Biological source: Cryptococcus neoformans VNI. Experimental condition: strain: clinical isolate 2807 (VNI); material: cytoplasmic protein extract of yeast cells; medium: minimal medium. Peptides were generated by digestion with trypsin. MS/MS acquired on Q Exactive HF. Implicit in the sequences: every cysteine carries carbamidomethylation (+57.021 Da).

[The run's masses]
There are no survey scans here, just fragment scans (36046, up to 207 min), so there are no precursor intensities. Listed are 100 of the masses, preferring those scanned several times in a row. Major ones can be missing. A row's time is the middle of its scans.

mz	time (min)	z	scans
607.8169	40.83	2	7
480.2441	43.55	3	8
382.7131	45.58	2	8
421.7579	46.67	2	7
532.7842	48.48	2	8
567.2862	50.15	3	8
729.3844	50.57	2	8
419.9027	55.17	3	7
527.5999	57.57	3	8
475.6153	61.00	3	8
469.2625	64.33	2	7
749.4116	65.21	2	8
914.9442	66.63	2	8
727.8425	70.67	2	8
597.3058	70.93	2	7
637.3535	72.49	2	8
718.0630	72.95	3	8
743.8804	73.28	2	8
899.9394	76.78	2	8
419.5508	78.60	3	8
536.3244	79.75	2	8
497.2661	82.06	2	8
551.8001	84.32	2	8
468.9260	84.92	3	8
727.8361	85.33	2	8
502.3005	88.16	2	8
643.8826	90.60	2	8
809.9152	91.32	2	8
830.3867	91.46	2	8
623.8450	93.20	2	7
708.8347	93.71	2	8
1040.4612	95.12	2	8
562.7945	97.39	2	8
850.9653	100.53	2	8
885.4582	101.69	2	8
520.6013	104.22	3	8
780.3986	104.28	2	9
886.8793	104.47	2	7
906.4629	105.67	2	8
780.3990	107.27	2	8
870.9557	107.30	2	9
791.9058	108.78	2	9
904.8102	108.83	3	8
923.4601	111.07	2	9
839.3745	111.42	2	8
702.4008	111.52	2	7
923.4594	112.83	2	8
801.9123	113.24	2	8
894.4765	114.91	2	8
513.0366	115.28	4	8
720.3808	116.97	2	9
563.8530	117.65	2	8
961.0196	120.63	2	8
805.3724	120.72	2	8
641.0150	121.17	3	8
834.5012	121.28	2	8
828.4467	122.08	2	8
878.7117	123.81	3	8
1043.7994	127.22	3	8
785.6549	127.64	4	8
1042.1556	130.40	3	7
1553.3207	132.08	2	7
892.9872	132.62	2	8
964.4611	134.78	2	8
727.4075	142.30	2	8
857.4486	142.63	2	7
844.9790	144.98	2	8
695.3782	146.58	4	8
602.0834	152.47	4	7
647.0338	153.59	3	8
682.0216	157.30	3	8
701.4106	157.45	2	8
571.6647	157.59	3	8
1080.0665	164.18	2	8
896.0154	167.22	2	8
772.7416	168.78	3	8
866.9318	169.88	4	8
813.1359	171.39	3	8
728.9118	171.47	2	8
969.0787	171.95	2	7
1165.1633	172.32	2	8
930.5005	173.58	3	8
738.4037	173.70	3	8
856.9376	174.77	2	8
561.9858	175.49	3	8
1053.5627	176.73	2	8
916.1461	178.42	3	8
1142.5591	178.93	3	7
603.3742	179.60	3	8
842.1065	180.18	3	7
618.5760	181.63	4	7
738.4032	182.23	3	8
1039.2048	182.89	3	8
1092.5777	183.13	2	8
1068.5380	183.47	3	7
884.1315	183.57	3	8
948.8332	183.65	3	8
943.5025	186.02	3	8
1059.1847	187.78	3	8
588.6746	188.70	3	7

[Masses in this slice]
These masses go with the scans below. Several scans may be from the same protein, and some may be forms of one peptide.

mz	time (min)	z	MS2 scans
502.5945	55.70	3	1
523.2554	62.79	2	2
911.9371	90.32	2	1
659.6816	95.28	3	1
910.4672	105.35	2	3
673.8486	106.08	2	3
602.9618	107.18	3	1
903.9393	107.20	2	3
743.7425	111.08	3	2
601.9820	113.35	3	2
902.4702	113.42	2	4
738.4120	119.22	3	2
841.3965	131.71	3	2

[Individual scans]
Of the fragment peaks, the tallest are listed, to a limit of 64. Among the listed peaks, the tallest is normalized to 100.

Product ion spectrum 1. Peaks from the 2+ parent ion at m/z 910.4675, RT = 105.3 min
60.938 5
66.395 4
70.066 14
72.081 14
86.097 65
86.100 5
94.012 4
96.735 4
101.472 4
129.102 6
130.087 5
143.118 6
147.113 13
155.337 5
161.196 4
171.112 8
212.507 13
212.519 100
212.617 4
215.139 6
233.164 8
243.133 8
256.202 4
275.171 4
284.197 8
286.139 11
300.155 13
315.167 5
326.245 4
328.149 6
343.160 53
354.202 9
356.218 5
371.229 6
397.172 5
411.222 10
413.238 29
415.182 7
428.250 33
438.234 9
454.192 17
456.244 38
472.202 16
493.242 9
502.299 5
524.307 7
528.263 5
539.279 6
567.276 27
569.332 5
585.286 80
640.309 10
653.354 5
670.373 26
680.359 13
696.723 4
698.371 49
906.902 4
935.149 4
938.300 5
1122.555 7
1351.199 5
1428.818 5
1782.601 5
Peptide matches:
1. GDLGIEIPASQVFM(+15.99)AQK [confident]
Protein: Pyruvate kinase (CNAG_01820, J9VX99)
Explained peaks:
- 70.066: imm. P
- 72.081: imm. V
- 86.097: imm. L/I
- 129.102: y1-H2O
- 130.087: y1-NH3
- 143.118: internal LG-CO
- 147.113: y1
- 171.112: internal LG
- 215.139: internal IE-CO
- 243.133: internal IE
- 275.171: y2
- 284.197: internal LGI
- 286.139: b3
- 300.155: internal GIE
- 315.167: a4
- 343.160: b4
- 356.218: internal IEI
- 411.222: internal EIPA
- 413.238: internal LGIE
- 428.250: a5
- 438.234: b5-H2O
- 456.244: b5
- 493.242: y4
- 567.276: b6-H2O
- 585.286: b6
- 640.309: y5
- 670.373: a7
- 680.359: b7-H2O
- 698.371: b7
- 1122.555: y10

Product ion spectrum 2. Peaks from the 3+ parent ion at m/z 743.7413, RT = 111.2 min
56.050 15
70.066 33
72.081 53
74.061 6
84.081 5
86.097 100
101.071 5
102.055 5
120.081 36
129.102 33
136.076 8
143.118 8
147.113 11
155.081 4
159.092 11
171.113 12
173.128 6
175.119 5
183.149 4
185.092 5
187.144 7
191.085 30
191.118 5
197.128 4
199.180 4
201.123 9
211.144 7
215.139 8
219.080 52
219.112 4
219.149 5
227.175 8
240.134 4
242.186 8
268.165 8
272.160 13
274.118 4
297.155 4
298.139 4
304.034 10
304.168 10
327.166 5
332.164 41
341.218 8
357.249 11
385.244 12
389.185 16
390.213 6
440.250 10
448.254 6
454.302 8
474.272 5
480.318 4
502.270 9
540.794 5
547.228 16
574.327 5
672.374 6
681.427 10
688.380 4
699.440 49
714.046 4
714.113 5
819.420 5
Peptide matches:
1. M(+15.99)ALGLGIIKPEATVMAVQGWK [probable]
Protein: Pyruvate kinase (CNAG_01820, J9VX99)
Explained peaks:
- 70.066: imm. P
- 72.081: imm. V
- 74.061: y1(2+)
- 84.081: imm. K-NH3
- 86.097: imm. L/I
- 101.071: imm. Q
- 102.055: imm. E
- 129.102: y1-H2O
- 143.118: internal LG-CO
- 147.113: y1
- 155.081: b2-CH4SO
- 159.092: imm. W
- 171.113: internal LG
- 173.128: internal TV-CO
- 191.085: a2
- 199.180: internal II-CO
- 201.123: internal TV
- 219.080: b2
- 227.175: internal II
- 242.186: internal IK
- 268.165: b3-CH4SO
- 272.160: internal ATV
- 298.139: internal PEA
- 304.168: a3
- 332.164: b3
- 341.218: internal LGLG
- 389.185: b4
- 390.213: y3
- 474.272: a5
- 502.270: b5
- 672.374: b7
- 688.380: y6
- 819.420: y7

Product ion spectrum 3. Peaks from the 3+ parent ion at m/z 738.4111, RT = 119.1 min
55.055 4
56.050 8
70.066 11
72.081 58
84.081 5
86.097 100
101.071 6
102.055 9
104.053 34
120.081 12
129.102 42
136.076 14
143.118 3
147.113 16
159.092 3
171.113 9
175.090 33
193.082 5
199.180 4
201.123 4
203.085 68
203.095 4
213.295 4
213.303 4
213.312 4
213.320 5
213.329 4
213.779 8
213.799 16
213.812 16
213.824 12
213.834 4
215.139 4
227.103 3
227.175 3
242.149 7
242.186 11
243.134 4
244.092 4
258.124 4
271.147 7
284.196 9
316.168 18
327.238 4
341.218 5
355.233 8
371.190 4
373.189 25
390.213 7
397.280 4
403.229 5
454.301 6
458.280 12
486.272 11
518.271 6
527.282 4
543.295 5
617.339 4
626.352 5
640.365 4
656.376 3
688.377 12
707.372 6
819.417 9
Relative to scan 2, this peptide measures about 15.99 Da lighter. Recurring here: that scan's y1, y3, y6 and y7. Moved by the same mass: scan 2's b2 to 203.085, b3 to 316.168, b4 to 373.189, b5 to 486.272, b7 to 656.376.
Peptide matches:
1. MALGLGIIKPEATVMAVQGWK [confident]
Protein: Pyruvate kinase (CNAG_01820, J9VX99)
Explained peaks:
- 70.066: imm. P
- 72.081: imm. V
- 84.081: imm. K-NH3
- 86.097: imm. L/I
- 101.071: imm. Q
- 102.055: imm. E
- 104.053: imm. M
- 129.102: y1-H2O
- 143.118: internal LG-CO
- 147.113: y1
- 159.092: imm. W
- 171.113: internal LG
- 175.090: a2
- 199.180: internal II-CO
- 201.123: internal TV
- 203.085: b2
- 227.103: internal PE
- 227.175: internal II
- 242.149: internal ALG
- 242.186: internal IK
- 284.196: internal LGL
- 316.168: b3
- 341.218: internal LGLG
- 355.233: internal ALGL
- 373.189: b4
- 390.213: y3
- 397.280: internal LGII
- 458.280: a5
- 486.272: b5
- 518.271: y4
- 543.295: b6
- 617.339: y5
- 656.376: b7
- 688.377: y6
- 819.417: y7

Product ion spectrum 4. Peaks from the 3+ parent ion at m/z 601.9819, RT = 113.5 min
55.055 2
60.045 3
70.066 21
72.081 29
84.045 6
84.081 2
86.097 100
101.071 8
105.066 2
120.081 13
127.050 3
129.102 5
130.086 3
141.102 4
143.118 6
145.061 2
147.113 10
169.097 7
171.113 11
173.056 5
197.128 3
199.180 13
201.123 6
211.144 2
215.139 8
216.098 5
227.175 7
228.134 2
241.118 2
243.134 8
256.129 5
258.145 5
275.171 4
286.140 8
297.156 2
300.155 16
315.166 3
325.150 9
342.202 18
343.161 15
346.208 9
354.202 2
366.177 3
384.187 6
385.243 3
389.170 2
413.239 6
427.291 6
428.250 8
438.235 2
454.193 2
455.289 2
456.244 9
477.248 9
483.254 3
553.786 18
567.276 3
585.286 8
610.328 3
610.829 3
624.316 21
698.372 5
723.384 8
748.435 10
Compared with scan 1, this peptide measures about 16.00 Da lighter. Shared peaks include scan 1's b3, b4, b5, b6, b7, y1 and y2. Shifted by that mass: scan 1's y4 to 477.248, y5 to 624.316.
Peptide matches:
1. GDLGIEIPASQVFMAQK [confident]
Protein: Pyruvate kinase (CNAG_01820, J9VX99)
Explained peaks:
- 60.045: imm. S
- 70.066: imm. P
- 72.081: imm. V
- 84.045: imm. E-H2O
- 84.081: imm. K-NH3
- 86.097: imm. L/I
- 101.071: imm. Q
- 120.081: imm. F
- 129.102: y1-H2O
- 130.086: y1-NH3
- 141.102: internal PA-CO
- 143.118: internal LG-CO
- 145.061: a2
- 147.113: y1
- 169.097: internal PA
- 171.113: internal LG
- 173.056: b2
- 211.144: internal IP
- 215.139: internal IE-CO
- 216.098: internal SQ
- 228.134: internal QV
- 243.134: internal IE
- 256.129: internal PAS
- 258.145: a3
- 275.171: y2
- 286.140: b3
- 300.155: internal GIE
- 315.166: a4
- 325.150: b4-H2O
- 343.161: b4
- 346.208: y3
- 384.187: internal PASQ
- 413.239: internal LGIE
- 428.250: a5
- 438.235: b5-H2O
- 456.244: b5
- 477.248: y4
- 483.254: internal PASQV
- 553.786: y10(2+)
- 567.276: b6-H2O
- 585.286: b6
- 610.328: y11(2+)
- 610.829: y11(2+) M+1
- 624.316: y5
- 698.372: b7
- 723.384: y6

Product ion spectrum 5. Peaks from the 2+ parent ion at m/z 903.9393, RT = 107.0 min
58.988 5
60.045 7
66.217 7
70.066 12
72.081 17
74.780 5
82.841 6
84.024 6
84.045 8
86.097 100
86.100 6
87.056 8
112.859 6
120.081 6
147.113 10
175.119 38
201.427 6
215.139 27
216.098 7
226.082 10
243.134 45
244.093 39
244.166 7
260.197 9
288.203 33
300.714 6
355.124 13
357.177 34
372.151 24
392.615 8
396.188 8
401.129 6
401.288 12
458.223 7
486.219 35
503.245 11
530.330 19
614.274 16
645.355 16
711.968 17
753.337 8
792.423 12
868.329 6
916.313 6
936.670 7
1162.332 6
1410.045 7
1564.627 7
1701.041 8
Peptide matches:
1. IENEQGVMNFDEILR [confident]
Protein: Pyruvate kinase (CNAG_01820, J9VX99)
Explained peaks:
- 72.081: imm. V
- 84.045: imm. E-H2O
- 86.097: imm. L/I
- 87.056: imm. N
- 120.081: imm. F
- 175.119: y1
- 215.139: a2
- 216.098: internal EN-CO
- 226.082: internal EN-H2O
- 243.134: b2
- 244.093: internal EN
- 288.203: y2
- 357.177: b3
- 372.151: internal NEQ
- 401.288: y3
- 458.223: a4
- 486.219: b4
- 530.330: y4
- 614.274: b5
- 645.355: y5
- 753.337: b7-NH3
- 792.423: y6

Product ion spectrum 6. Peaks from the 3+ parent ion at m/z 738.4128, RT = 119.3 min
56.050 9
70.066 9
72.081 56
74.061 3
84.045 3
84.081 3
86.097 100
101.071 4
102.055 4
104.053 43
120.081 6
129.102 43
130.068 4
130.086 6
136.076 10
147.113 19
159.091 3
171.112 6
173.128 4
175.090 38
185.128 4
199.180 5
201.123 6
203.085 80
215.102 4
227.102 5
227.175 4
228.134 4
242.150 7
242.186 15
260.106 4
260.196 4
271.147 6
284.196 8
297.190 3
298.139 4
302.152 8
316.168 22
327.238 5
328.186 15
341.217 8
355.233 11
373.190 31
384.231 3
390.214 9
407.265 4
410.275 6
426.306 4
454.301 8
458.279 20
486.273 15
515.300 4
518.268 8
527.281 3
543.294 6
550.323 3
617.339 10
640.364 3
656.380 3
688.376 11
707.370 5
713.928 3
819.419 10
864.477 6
The same precursor as scan 3 and at about the same time. The peaks in common include that scan's b6, b7, y1, y3, y4, y5, y6 and y7.
Peptide matches:
1. MALGLGIIKPEATVMAVQGWK [confident]
Protein: Pyruvate kinase (CNAG_01820, J9VX99)
Explained peaks:
- 70.066: imm. P
- 72.081: imm. V
- 74.061: y1(2+)
- 84.045: imm. E-H2O
- 84.081: imm. K-NH3
- 86.097: imm. L/I
- 101.071: imm. Q
- 102.055: imm. E
- 104.053: imm. M
- 129.102: y1-H2O
- 130.086: y1-NH3
- 147.113: y1
- 159.091: imm. W
- 171.112: internal LG
- 173.128: internal TV-CO
- 175.090: a2
- 185.128: internal AL
- 199.180: internal II-CO
- 201.123: internal TV
- 203.085: b2
- 227.102: internal PE
- 227.175: internal II
- 228.134: internal VQ
- 242.150: internal ALG
- 242.186: internal IK
- 284.196: internal LGL
- 298.139: internal PEA
- 302.152: internal VMA
- 316.168: b3
- 341.217: internal LGLG
- 355.233: internal ALGL
- 373.190: b4
- 390.214: y3
- 458.279: a5
- 486.273: b5
- 515.300: a6
- 518.268: y4
- 543.294: b6
- 617.339: y5
- 656.380: b7
- 688.376: y6
- 819.419: y7
- 864.477: y16(2+)

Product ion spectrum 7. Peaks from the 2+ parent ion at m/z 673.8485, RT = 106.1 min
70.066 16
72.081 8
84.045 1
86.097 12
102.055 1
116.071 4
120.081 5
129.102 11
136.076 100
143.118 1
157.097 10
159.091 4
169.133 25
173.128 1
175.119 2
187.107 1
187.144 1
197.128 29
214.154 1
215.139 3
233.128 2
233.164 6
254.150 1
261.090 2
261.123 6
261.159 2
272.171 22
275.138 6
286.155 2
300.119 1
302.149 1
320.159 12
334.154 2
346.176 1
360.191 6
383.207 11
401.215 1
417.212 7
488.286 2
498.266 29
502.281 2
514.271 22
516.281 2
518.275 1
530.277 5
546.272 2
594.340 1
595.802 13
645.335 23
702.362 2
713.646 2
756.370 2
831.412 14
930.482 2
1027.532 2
Peptide matches:
1. GVYPVWFPEPR [confident]
Protein: Pyruvate kinase (CNAG_01820, J9VX99)
Explained peaks:
- 70.066: imm. P
- 72.081: imm. V
- 84.045: imm. E-H2O
- 102.055: imm. E
- 120.081: imm. F
- 129.102: a2
- 136.076: imm. Y
- 157.097: b2
- 159.091: imm. W
- 169.133: internal PV-CO
- 175.119: y1
- 197.128: internal PV
- 233.128: internal YP-CO
- 261.123: internal YP
- 272.171: y2
- 286.155: internal VW
- 302.149: b3-H2O
- 320.159: b3
- 334.154: internal WF
- 360.191: internal VYP
- 383.207: y3-H2O
- 401.215: y3
- 417.212: b4
- 488.286: a5
- 498.266: y4
- 514.271: y8(2+)
- 516.281: b5
- 530.277: internal PVWF
- 546.272: internal YPVW
- 595.802: y9(2+)
- 645.335: y5
- 702.362: b6
- 756.370: internal PVWFPE
- 831.412: y6
- 930.482: y7
- 1027.532: y8

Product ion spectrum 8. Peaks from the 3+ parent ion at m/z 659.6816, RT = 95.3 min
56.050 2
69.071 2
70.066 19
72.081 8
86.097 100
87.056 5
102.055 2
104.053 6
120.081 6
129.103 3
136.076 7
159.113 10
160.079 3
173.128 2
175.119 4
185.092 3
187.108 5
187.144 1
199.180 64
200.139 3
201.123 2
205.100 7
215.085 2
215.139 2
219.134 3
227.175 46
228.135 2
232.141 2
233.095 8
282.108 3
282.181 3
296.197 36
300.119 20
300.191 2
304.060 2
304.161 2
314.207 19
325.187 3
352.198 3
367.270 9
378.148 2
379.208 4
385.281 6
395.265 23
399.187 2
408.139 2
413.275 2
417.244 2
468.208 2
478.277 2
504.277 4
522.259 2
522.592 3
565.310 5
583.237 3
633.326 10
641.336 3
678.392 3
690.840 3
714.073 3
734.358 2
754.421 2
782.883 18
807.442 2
Peptide matches:
1. ILSVPSDPADLDLHSIER [confident]
Protein: Pyruvate kinase (CNAG_01820, J9VX99)
Explained peaks:
- 70.066: imm. P
- 72.081: imm. V
- 86.097: imm. L/I
- 102.055: imm. E
- 159.113: internal SV-CO
- 173.128: internal LS-CO
- 175.119: y1
- 185.092: internal PS
- 187.108: internal SV
- 199.180: a2
- 201.123: internal LS
- 227.175: b2
- 282.108: internal PSD-H2O
- 282.181: internal LSV-H2O
- 296.197: b3-H2O
- 300.119: internal PSD
- 300.191: internal LSV
- 304.161: y2
- 314.207: b3
- 385.281: a4
- 395.265: b4-H2O
- 399.187: internal VPSD
- 413.275: b4
- 417.244: y3
- 468.208: internal PSDPA
- 504.277: y4
- 583.237: internal PSDPAD
- 633.326: y11(2+)
- 641.336: y5
- 690.840: y12(2+)
- 734.358: y13(2+)
- 754.421: y6
- 782.883: y14(2+)

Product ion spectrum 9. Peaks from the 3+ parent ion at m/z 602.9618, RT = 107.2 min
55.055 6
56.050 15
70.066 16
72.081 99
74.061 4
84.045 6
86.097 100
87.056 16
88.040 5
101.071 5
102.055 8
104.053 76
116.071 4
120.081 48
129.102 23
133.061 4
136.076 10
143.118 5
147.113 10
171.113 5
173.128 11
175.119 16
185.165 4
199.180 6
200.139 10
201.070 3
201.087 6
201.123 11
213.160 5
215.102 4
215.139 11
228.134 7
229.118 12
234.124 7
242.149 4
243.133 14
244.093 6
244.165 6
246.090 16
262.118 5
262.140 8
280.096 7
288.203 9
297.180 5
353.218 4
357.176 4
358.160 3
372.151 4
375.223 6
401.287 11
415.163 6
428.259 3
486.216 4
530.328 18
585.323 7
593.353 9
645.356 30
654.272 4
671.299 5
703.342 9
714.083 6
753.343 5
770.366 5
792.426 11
Same neutral mass as scan 5, at another charge and at about the same time. The peaks in common include that scan's b3, b4, y1, y2, y3, y4, y5 and y6.
Peptide matches:
1. IENEQGVMNFDEILR [confident]
Protein: Pyruvate kinase (CNAG_01820, J9VX99)
Explained peaks:
- 72.081: imm. V
- 84.045: imm. E-H2O
- 86.097: imm. L/I
- 87.056: imm. N
- 88.040: imm. D
- 101.071: imm. Q
- 102.055: imm. E
- 104.053: imm. M
- 120.081: imm. F
- 175.119: y1
- 215.139: a2
- 234.124: internal NF-CO
- 243.133: b2
- 244.093: internal EN
- 246.090: internal MN
- 262.118: internal NF
- 288.203: y2
- 357.176: b3
- 358.160: internal DEI
- 372.151: internal NEQ
- 401.287: y3
- 486.216: b4
- 530.328: y4
- 645.356: y5
- 654.272: b6-NH3
- 671.299: b6
- 753.343: b7-NH3
- 770.366: b7
- 792.426: y6

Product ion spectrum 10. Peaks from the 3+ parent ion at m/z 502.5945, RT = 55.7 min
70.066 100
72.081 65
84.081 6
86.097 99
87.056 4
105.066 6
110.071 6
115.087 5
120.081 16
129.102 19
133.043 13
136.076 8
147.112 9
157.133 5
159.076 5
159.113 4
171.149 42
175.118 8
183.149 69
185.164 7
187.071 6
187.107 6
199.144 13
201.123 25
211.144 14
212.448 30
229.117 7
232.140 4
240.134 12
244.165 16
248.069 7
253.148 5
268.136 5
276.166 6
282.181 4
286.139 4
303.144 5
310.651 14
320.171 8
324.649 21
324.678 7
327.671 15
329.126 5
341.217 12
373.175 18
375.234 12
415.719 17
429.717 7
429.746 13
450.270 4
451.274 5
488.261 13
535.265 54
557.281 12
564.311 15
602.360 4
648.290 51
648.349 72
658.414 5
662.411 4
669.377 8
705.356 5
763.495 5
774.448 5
Peptide matches:
1. YRPACPIICVTR [confident]
Protein: Pyruvate kinase (CNAG_01820, J9VX99)
Explained peaks:
- 70.066: imm. P
- 72.081: imm. V
- 86.097: imm. L/I
- 133.043: imm. C(cam)
- 136.076: imm. Y
- 175.118: y1
- 183.149: internal PI-CO
- 201.123: internal VT
- 211.144: internal PI
- 268.136: y4(2+)
- 276.166: y2
- 303.144: b2-NH3
- 320.171: b2
- 324.649: b5(2+)
- 324.678: y5(2+)
- 329.126: internal PAC
- 373.175: b6(2+)
- 375.234: y3
- 429.717: b7(2+)
- 429.746: y7(2+)
- 488.261: b4
- 535.265: y4
- 648.290: b5
- 648.349: y5

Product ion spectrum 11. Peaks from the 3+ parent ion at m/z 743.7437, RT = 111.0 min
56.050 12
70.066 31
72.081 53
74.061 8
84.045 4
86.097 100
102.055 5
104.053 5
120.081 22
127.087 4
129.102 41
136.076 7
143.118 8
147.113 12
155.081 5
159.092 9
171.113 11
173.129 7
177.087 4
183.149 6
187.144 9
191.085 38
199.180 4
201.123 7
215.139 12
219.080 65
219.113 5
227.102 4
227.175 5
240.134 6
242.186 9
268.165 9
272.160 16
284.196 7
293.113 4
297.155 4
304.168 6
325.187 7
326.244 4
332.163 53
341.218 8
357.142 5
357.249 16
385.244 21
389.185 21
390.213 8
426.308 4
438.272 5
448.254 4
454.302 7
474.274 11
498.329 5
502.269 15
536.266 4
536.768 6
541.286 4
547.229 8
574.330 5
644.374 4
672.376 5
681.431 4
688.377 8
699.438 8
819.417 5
Same precursor as scan 2 and at about the same time. Shared peaks include scan 2's b4, b5, b7, y1, y1(2+), y3, y6 and y7.
Peptide matches:
1. M(+15.99)ALGLGIIKPEATVMAVQGWK [probable]
Protein: Pyruvate kinase (CNAG_01820, J9VX99)
Explained peaks:
- 70.066: imm. P
- 72.081: imm. V
- 74.061: y1(2+)
- 84.045: imm. E-H2O
- 86.097: imm. L/I
- 102.055: imm. E
- 104.053: imm. M
- 129.102: y1-H2O
- 143.118: internal LG-CO
- 147.113: y1
- 155.081: b2-CH4SO
- 159.092: imm. W
- 171.113: internal LG
- 173.129: internal TV-CO
- 191.085: a2
- 199.180: internal II-CO
- 201.123: internal TV
- 219.080: b2
- 227.102: internal PE
- 227.175: internal II
- 242.186: internal IK
- 268.165: b3-CH4SO
- 272.160: internal ATV
- 284.196: internal LGL
- 304.168: a3
- 325.187: b4-CH4SO
- 332.163: b3
- 341.218: internal LGLG
- 389.185: b4
- 390.213: y3
- 438.272: b5-CH4SO
- 474.274: a5
- 502.269: b5
- 672.376: b7
- 688.377: y6
- 819.417: y7

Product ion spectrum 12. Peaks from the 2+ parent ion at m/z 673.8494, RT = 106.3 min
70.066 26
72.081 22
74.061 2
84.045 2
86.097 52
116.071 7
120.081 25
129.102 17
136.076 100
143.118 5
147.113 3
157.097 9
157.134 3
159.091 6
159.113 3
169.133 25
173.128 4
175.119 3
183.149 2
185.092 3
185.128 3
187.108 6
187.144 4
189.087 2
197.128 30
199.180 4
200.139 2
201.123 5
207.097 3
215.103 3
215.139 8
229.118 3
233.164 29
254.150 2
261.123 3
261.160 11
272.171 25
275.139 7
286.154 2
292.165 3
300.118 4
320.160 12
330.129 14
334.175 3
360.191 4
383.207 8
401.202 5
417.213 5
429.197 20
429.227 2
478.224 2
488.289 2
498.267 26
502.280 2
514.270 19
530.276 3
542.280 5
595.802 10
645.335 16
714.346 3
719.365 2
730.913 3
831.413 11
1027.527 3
The same precursor as scan 7 and at about the same time. The peaks in common include that scan's y1, y2, y4, y5, y6, y8, y8(2+) and y9(2+).
Peptide matches:
1. GVYPVWFPEPR [confident]
Protein: Pyruvate kinase (CNAG_01820, J9VX99)
Explained peaks:
- 70.066: imm. P
- 72.081: imm. V
- 84.045: imm. E-H2O
- 120.081: imm. F
- 129.102: a2
- 136.076: imm. Y
- 157.097: b2
- 159.091: imm. W
- 169.133: internal PV-CO
- 175.119: y1
- 197.128: internal PV
- 261.123: internal YP
- 272.171: y2
- 286.154: internal VW
- 292.165: a3
- 320.160: b3
- 360.191: internal VYP
- 383.207: y3-H2O
- 417.213: b4
- 498.267: y4
- 514.270: y8(2+)
- 530.276: internal PVWF
- 595.802: y9(2+)
- 645.335: y5
- 831.413: y6
- 1027.527: y8

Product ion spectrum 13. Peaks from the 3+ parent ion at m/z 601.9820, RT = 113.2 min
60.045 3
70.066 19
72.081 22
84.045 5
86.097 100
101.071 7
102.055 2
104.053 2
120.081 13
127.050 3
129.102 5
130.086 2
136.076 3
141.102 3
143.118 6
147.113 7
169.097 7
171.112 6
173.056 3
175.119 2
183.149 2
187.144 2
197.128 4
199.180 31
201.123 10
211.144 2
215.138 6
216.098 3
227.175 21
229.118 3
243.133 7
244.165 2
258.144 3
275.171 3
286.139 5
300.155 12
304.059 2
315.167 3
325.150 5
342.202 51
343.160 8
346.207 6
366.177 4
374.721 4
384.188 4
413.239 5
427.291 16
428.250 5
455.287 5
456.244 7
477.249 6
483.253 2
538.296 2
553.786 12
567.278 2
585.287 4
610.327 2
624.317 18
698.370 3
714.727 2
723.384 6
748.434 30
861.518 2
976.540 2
The same precursor as scan 4 and at about the same time. Shared peaks include scan 4's y1, y2, y3, y4, y5, y6, y10(2+) and y11(2+).
Peptide matches:
1. GDLGIEIPASQVFMAQK [confident]
Protein: Pyruvate kinase (CNAG_01820, J9VX99)
Explained peaks:
- 60.045: imm. S
- 70.066: imm. P
- 72.081: imm. V
- 84.045: imm. E-H2O
- 86.097: imm. L/I
- 101.071: imm. Q
- 102.055: imm. E
- 104.053: imm. M
- 120.081: imm. F
- 129.102: y1-H2O
- 130.086: y1-NH3
- 141.102: internal PA-CO
- 143.118: internal LG-CO
- 147.113: y1
- 169.097: internal PA
- 171.112: internal LG
- 173.056: b2
- 183.149: internal IP-CO
- 201.123: internal DL-CO
- 211.144: internal IP
- 215.138: internal IE-CO
- 216.098: internal SQ
- 229.118: internal DL
- 243.133: internal IE
- 258.144: a3
- 275.171: y2
- 286.139: b3
- 300.155: internal GIE
- 315.167: a4
- 325.150: b4-H2O
- 343.160: b4
- 346.207: y3
- 384.188: internal PASQ
- 413.239: internal LGIE
- 428.250: a5
- 456.244: b5
- 477.249: y4
- 483.253: internal PASQV
- 553.786: y10(2+)
- 567.278: b6-H2O
- 585.287: b6
- 610.327: y11(2+)
- 624.317: y5
- 698.370: b7
- 723.384: y6

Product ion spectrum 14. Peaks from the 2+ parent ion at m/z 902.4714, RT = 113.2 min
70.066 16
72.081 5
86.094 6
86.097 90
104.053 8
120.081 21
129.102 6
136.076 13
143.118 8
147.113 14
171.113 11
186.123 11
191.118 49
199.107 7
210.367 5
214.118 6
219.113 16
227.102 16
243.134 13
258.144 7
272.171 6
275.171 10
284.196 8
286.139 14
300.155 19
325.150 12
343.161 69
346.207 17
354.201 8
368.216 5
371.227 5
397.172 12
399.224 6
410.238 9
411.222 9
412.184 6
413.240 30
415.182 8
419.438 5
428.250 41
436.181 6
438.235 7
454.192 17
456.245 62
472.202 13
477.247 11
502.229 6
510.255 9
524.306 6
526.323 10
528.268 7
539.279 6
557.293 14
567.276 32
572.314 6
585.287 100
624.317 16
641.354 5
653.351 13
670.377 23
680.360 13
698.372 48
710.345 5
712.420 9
Same neutral mass as scan 13, at another charge and at about the same time. The peaks in common include scan 13's b5, b6, b7, y1, y2, y3, y4 and y5.
Peptide matches:
1. GDLGIEIPASQVFMAQK [confident]
Protein: Pyruvate kinase (CNAG_01820, J9VX99)
Explained peaks:
- 70.066: imm. P
- 72.081: imm. V
- 86.097: imm. L/I
- 104.053: imm. M
- 120.081: imm. F
- 129.102: y1-H2O
- 143.118: internal LG-CO
- 147.113: y1
- 171.113: internal LG
- 243.134: internal IE
- 258.144: a3
- 275.171: y2
- 284.196: internal LGI
- 286.139: b3
- 300.155: internal GIE
- 325.150: b4-H2O
- 343.161: b4
- 346.207: y3
- 399.224: internal DLGI
- 411.222: internal EIPA
- 413.240: internal LGIE
- 428.250: a5
- 438.235: b5-H2O
- 456.245: b5
- 477.247: y4
- 557.293: a6
- 567.276: b6-H2O
- 585.287: b6
- 624.317: y5
- 670.377: a7
- 680.360: b7-H2O
- 698.372: b7

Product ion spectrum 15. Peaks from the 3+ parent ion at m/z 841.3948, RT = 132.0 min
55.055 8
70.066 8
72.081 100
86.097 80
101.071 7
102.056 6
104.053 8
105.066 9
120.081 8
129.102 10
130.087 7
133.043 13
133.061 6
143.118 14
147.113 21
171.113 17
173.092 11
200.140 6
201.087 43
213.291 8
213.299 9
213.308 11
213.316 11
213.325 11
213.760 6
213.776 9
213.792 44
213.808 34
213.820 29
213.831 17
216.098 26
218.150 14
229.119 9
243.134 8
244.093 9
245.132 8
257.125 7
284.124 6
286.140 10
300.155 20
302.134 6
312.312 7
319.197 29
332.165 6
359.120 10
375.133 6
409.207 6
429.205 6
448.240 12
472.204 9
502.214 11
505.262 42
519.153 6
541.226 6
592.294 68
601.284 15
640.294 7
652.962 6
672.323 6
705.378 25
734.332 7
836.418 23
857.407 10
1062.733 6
Peptide matches:
1. AEVSDVANAVIDGADCVMLSGETAK [confident]
Protein: Pyruvate kinase (CNAG_01820, J9VX99)
Explained peaks:
- 72.081: imm. V
- 86.097: imm. L/I
- 102.056: imm. E
- 104.053: imm. M
- 129.102: y1-H2O
- 130.087: y1-NH3
- 133.043: imm. C(cam)
- 143.118: internal VA-CO
- 147.113: y1
- 171.113: internal VA
- 173.092: a2
- 200.140: y2-H2O
- 201.087: b2
- 218.150: y2
- 229.119: internal EV
- 244.093: internal DGA
- 245.132: internal ML
- 257.125: internal ANA
- 284.124: internal VSD-H2O
- 286.140: internal DVA
- 300.155: b3
- 302.134: internal VSD
- 319.197: y3
- 332.165: internal MLS
- 359.120: internal DGAD
- 375.133: internal DCV
- 448.240: y4
- 502.214: b5
- 505.262: y5
- 592.294: y6
- 601.284: b6
- 672.323: b7
- 705.378: y7
- 836.418: y8
- 857.407: b9

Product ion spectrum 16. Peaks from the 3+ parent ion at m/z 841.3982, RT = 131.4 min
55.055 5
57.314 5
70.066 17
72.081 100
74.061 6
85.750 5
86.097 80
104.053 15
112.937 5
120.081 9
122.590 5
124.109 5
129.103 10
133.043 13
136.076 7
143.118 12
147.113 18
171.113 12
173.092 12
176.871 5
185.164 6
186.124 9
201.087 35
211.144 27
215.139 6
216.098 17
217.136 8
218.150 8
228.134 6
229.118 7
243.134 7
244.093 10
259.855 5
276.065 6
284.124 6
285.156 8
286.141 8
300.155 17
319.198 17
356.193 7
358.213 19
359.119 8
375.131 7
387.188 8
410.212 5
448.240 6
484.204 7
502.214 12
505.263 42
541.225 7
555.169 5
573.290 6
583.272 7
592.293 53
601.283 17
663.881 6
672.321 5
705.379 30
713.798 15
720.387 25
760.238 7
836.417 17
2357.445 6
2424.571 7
Same precursor as scan 15. Recurring here: that scan's y1, y2, y3, y4, y5, y6, y7 and y8.
Peptide matches:
1. AEVSDVANAVIDGADCVMLSGETAK [confident]
Protein: Pyruvate kinase (CNAG_01820, J9VX99)
Explained peaks:
- 72.081: imm. V
- 74.061: y1(2+)
- 86.097: imm. L/I
- 104.053: imm. M
- 129.103: y1-H2O
- 133.043: imm. C(cam)
- 143.118: internal VA-CO
- 147.113: y1
- 171.113: internal VA
- 173.092: a2
- 201.087: b2
- 218.150: y2
- 229.118: internal EV
- 244.093: internal DGA
- 276.065: internal DC
- 285.156: internal VAN
- 286.141: internal DVA
- 300.155: b3
- 319.198: y3
- 356.193: internal VANA
- 359.119: internal DGAD
- 375.131: internal DCV
- 387.188: b4
- 448.240: y4
- 484.204: b5-H2O
- 502.214: b5
- 505.263: y5
- 573.290: a6
- 583.272: b6-H2O
- 592.293: y6
- 601.283: b6
- 672.321: b7
- 705.379: y7
- 836.417: y8

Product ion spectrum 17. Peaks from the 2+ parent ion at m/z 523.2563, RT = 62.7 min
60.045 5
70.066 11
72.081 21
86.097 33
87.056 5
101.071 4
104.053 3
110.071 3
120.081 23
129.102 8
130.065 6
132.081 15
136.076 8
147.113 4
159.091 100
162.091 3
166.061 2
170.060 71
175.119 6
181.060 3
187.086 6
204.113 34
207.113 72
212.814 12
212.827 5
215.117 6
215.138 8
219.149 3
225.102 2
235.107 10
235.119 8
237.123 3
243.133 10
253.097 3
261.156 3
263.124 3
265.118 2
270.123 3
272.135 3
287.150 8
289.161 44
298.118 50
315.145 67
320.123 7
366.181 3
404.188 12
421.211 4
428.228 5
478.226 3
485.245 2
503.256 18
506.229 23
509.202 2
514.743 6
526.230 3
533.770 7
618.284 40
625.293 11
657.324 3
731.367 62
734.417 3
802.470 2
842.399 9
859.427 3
Peptide matches:
1. WQIDVDNR [confident]
Protein: Pyruvate kinase (CNAG_01820, J9VX99)
Explained peaks:
- 72.081: imm. V
- 86.097: imm. L/I
- 87.056: imm. N
- 101.071: imm. Q
- 159.091: imm. W
- 175.119: y1
- 272.135: y2-NH3
- 287.150: a2
- 289.161: y2
- 298.118: b2-NH3
- 315.145: b2
- 404.188: y3
- 421.211: y7-H2O(2+)
- 428.228: b3
- 485.245: y4-H2O
- 503.256: y4
- 514.743: prec-NH3(2+)
- 526.230: b4-NH3
- 618.284: y5
- 625.293: b5-NH3
- 731.367: y6
- 842.399: y7-NH3
- 859.427: y7

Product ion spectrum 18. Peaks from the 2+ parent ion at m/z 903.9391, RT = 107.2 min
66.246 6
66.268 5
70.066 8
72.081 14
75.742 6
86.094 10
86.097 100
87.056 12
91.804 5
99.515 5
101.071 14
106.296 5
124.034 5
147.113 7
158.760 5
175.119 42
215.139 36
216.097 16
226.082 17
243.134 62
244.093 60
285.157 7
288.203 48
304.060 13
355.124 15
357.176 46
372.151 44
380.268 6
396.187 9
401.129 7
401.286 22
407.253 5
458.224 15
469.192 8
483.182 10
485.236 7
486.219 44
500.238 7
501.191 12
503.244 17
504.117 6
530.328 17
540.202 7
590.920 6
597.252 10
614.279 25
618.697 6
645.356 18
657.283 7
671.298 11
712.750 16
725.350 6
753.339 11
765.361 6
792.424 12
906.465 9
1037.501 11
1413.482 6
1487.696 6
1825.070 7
The same neutral mass as scan 9, at another charge and at about the same time. Shared peaks include scan 9's b4, b6, y1, y2, y3, y4, y5 and y6.
Peptide matches:
1. IENEQGVMNFDEILR [confident]
Protein: Pyruvate kinase (CNAG_01820, J9VX99)
Explained peaks:
- 72.081: imm. V
- 86.097: imm. L/I
- 87.056: imm. N
- 101.071: imm. Q
- 175.119: y1
- 215.139: a2
- 216.097: internal EN-CO
- 226.082: internal EN-H2O
- 243.134: b2
- 244.093: internal EN
- 285.157: internal QGV
- 288.203: y2
- 357.176: b3
- 372.151: internal NEQ
- 401.286: y3
- 458.224: a4
- 469.192: b4-NH3
- 486.219: b4
- 501.191: internal ENEQ
- 530.328: y4
- 597.252: b5-NH3
- 614.279: b5
- 645.356: y5
- 671.298: b6
- 753.339: b7-NH3
- 792.424: y6
- 906.465: y7
- 1037.501: y8

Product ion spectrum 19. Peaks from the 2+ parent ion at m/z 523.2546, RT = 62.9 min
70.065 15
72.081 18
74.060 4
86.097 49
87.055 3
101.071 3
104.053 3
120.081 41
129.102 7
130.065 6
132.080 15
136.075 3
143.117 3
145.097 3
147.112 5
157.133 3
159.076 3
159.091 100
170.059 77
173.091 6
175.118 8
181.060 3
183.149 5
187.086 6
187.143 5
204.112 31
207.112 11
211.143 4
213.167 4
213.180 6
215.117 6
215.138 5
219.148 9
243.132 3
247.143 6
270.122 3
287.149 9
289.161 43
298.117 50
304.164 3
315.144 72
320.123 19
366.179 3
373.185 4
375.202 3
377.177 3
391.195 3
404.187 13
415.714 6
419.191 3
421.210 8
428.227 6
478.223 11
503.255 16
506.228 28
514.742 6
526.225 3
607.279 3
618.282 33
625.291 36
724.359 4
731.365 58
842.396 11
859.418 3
The same precursor as scan 17 and at about the same time. Recurring here: that scan's b3, y1, y2, y3, y4, y5, y6 and y7.
Peptide matches:
1. WQIDVDNR [confident]
Protein: Pyruvate kinase (CNAG_01820, J9VX99)
Explained peaks:
- 72.081: imm. V
- 86.097: imm. L/I
- 87.055: imm. N
- 101.071: imm. Q
- 159.091: imm. W
- 175.118: y1
- 287.149: a2
- 289.161: y2
- 298.117: b2-NH3
- 315.144: b2
- 404.187: y3
- 421.210: y7-H2O(2+)
- 428.227: b3
- 503.255: y4
- 514.742: prec-NH3(2+)
- 526.225: b4-NH3
- 618.282: y5
- 625.291: b5-NH3
- 731.365: y6
- 842.396: y7-NH3
- 859.418: y7

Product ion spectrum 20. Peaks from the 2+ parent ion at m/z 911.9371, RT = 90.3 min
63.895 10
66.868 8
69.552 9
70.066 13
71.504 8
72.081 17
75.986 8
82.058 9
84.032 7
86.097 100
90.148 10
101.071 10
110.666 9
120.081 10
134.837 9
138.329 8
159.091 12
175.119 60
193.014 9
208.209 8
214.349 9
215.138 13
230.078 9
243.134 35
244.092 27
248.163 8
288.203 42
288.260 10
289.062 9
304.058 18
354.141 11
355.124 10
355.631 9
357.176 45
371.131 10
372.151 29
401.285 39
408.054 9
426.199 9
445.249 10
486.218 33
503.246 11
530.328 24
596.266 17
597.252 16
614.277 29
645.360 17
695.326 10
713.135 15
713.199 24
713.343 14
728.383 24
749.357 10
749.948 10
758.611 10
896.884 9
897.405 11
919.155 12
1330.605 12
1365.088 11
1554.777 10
Against scan 5, this peptide measures about 16.00 Da heavier. Shared peaks include scan 5's b3, b4, b5, y1, y2, y3, y4 and y5.
Peptide matches:
1. IENEQGVM(+15.99)NFDEILR [probable]
Protein: Pyruvate kinase (CNAG_01820, J9VX99)
Explained peaks:
- 72.081: imm. V
- 86.097: imm. L/I
- 101.071: imm. Q
- 120.081: imm. F
- 175.119: y1
- 215.138: a2
- 243.134: b2
- 244.092: internal EN
- 288.203: y2
- 354.141: internal NEQ-H2O
- 357.176: b3
- 372.151: internal NEQ
- 401.285: y3
- 486.218: b4
- 530.328: y4
- 596.266: b5-H2O
- 597.252: b5-NH3
- 614.277: b5
- 645.360: y5

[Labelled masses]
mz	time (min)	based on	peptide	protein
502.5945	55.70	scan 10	YRPACPIICVTR	Pyruvate kinase (J9VX99)
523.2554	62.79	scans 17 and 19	WQIDVDNR	Pyruvate kinase (J9VX99)
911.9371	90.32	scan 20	IENEQGVM(+15.99)NFDEILR	Pyruvate kinase (J9VX99)
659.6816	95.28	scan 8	ILSVPSDPADLDLHSIER	Pyruvate kinase (J9VX99)
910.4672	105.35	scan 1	GDLGIEIPASQVFM(+15.99)AQK	Pyruvate kinase (J9VX99)
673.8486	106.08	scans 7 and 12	GVYPVWFPEPR	Pyruvate kinase (J9VX99)
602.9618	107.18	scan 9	IENEQGVMNFDEILR	Pyruvate kinase (J9VX99)
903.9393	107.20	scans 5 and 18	IENEQGVMNFDEILR	Pyruvate kinase (J9VX99)
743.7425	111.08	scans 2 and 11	M(+15.99)ALGLGIIKPEATVMAVQGWK	Pyruvate kinase (J9VX99)
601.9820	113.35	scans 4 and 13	GDLGIEIPASQVFMAQK	Pyruvate kinase (J9VX99)
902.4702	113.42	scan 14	GDLGIEIPASQVFMAQK	Pyruvate kinase (J9VX99)
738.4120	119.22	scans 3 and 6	MALGLGIIKPEATVMAVQGWK	Pyruvate kinase (J9VX99)
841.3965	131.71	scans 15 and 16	AEVSDVANAVIDGADCVMLSGETAK	Pyruvate kinase (J9VX99)

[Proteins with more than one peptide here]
- Scans 1, 2, 3, 4, 5, 6, 7, 8, 9, 10, 11, 12, 13, 14, 15, 16, 17, 18, 19 and 20: 8 peptides of Pyruvate kinase (CNAG_01820, J9VX99). These scans cover residues 295-309, 319-335, 367-391, 468-479, 492-502, 509-516, 523-543 and 554-571 of its 572 residues.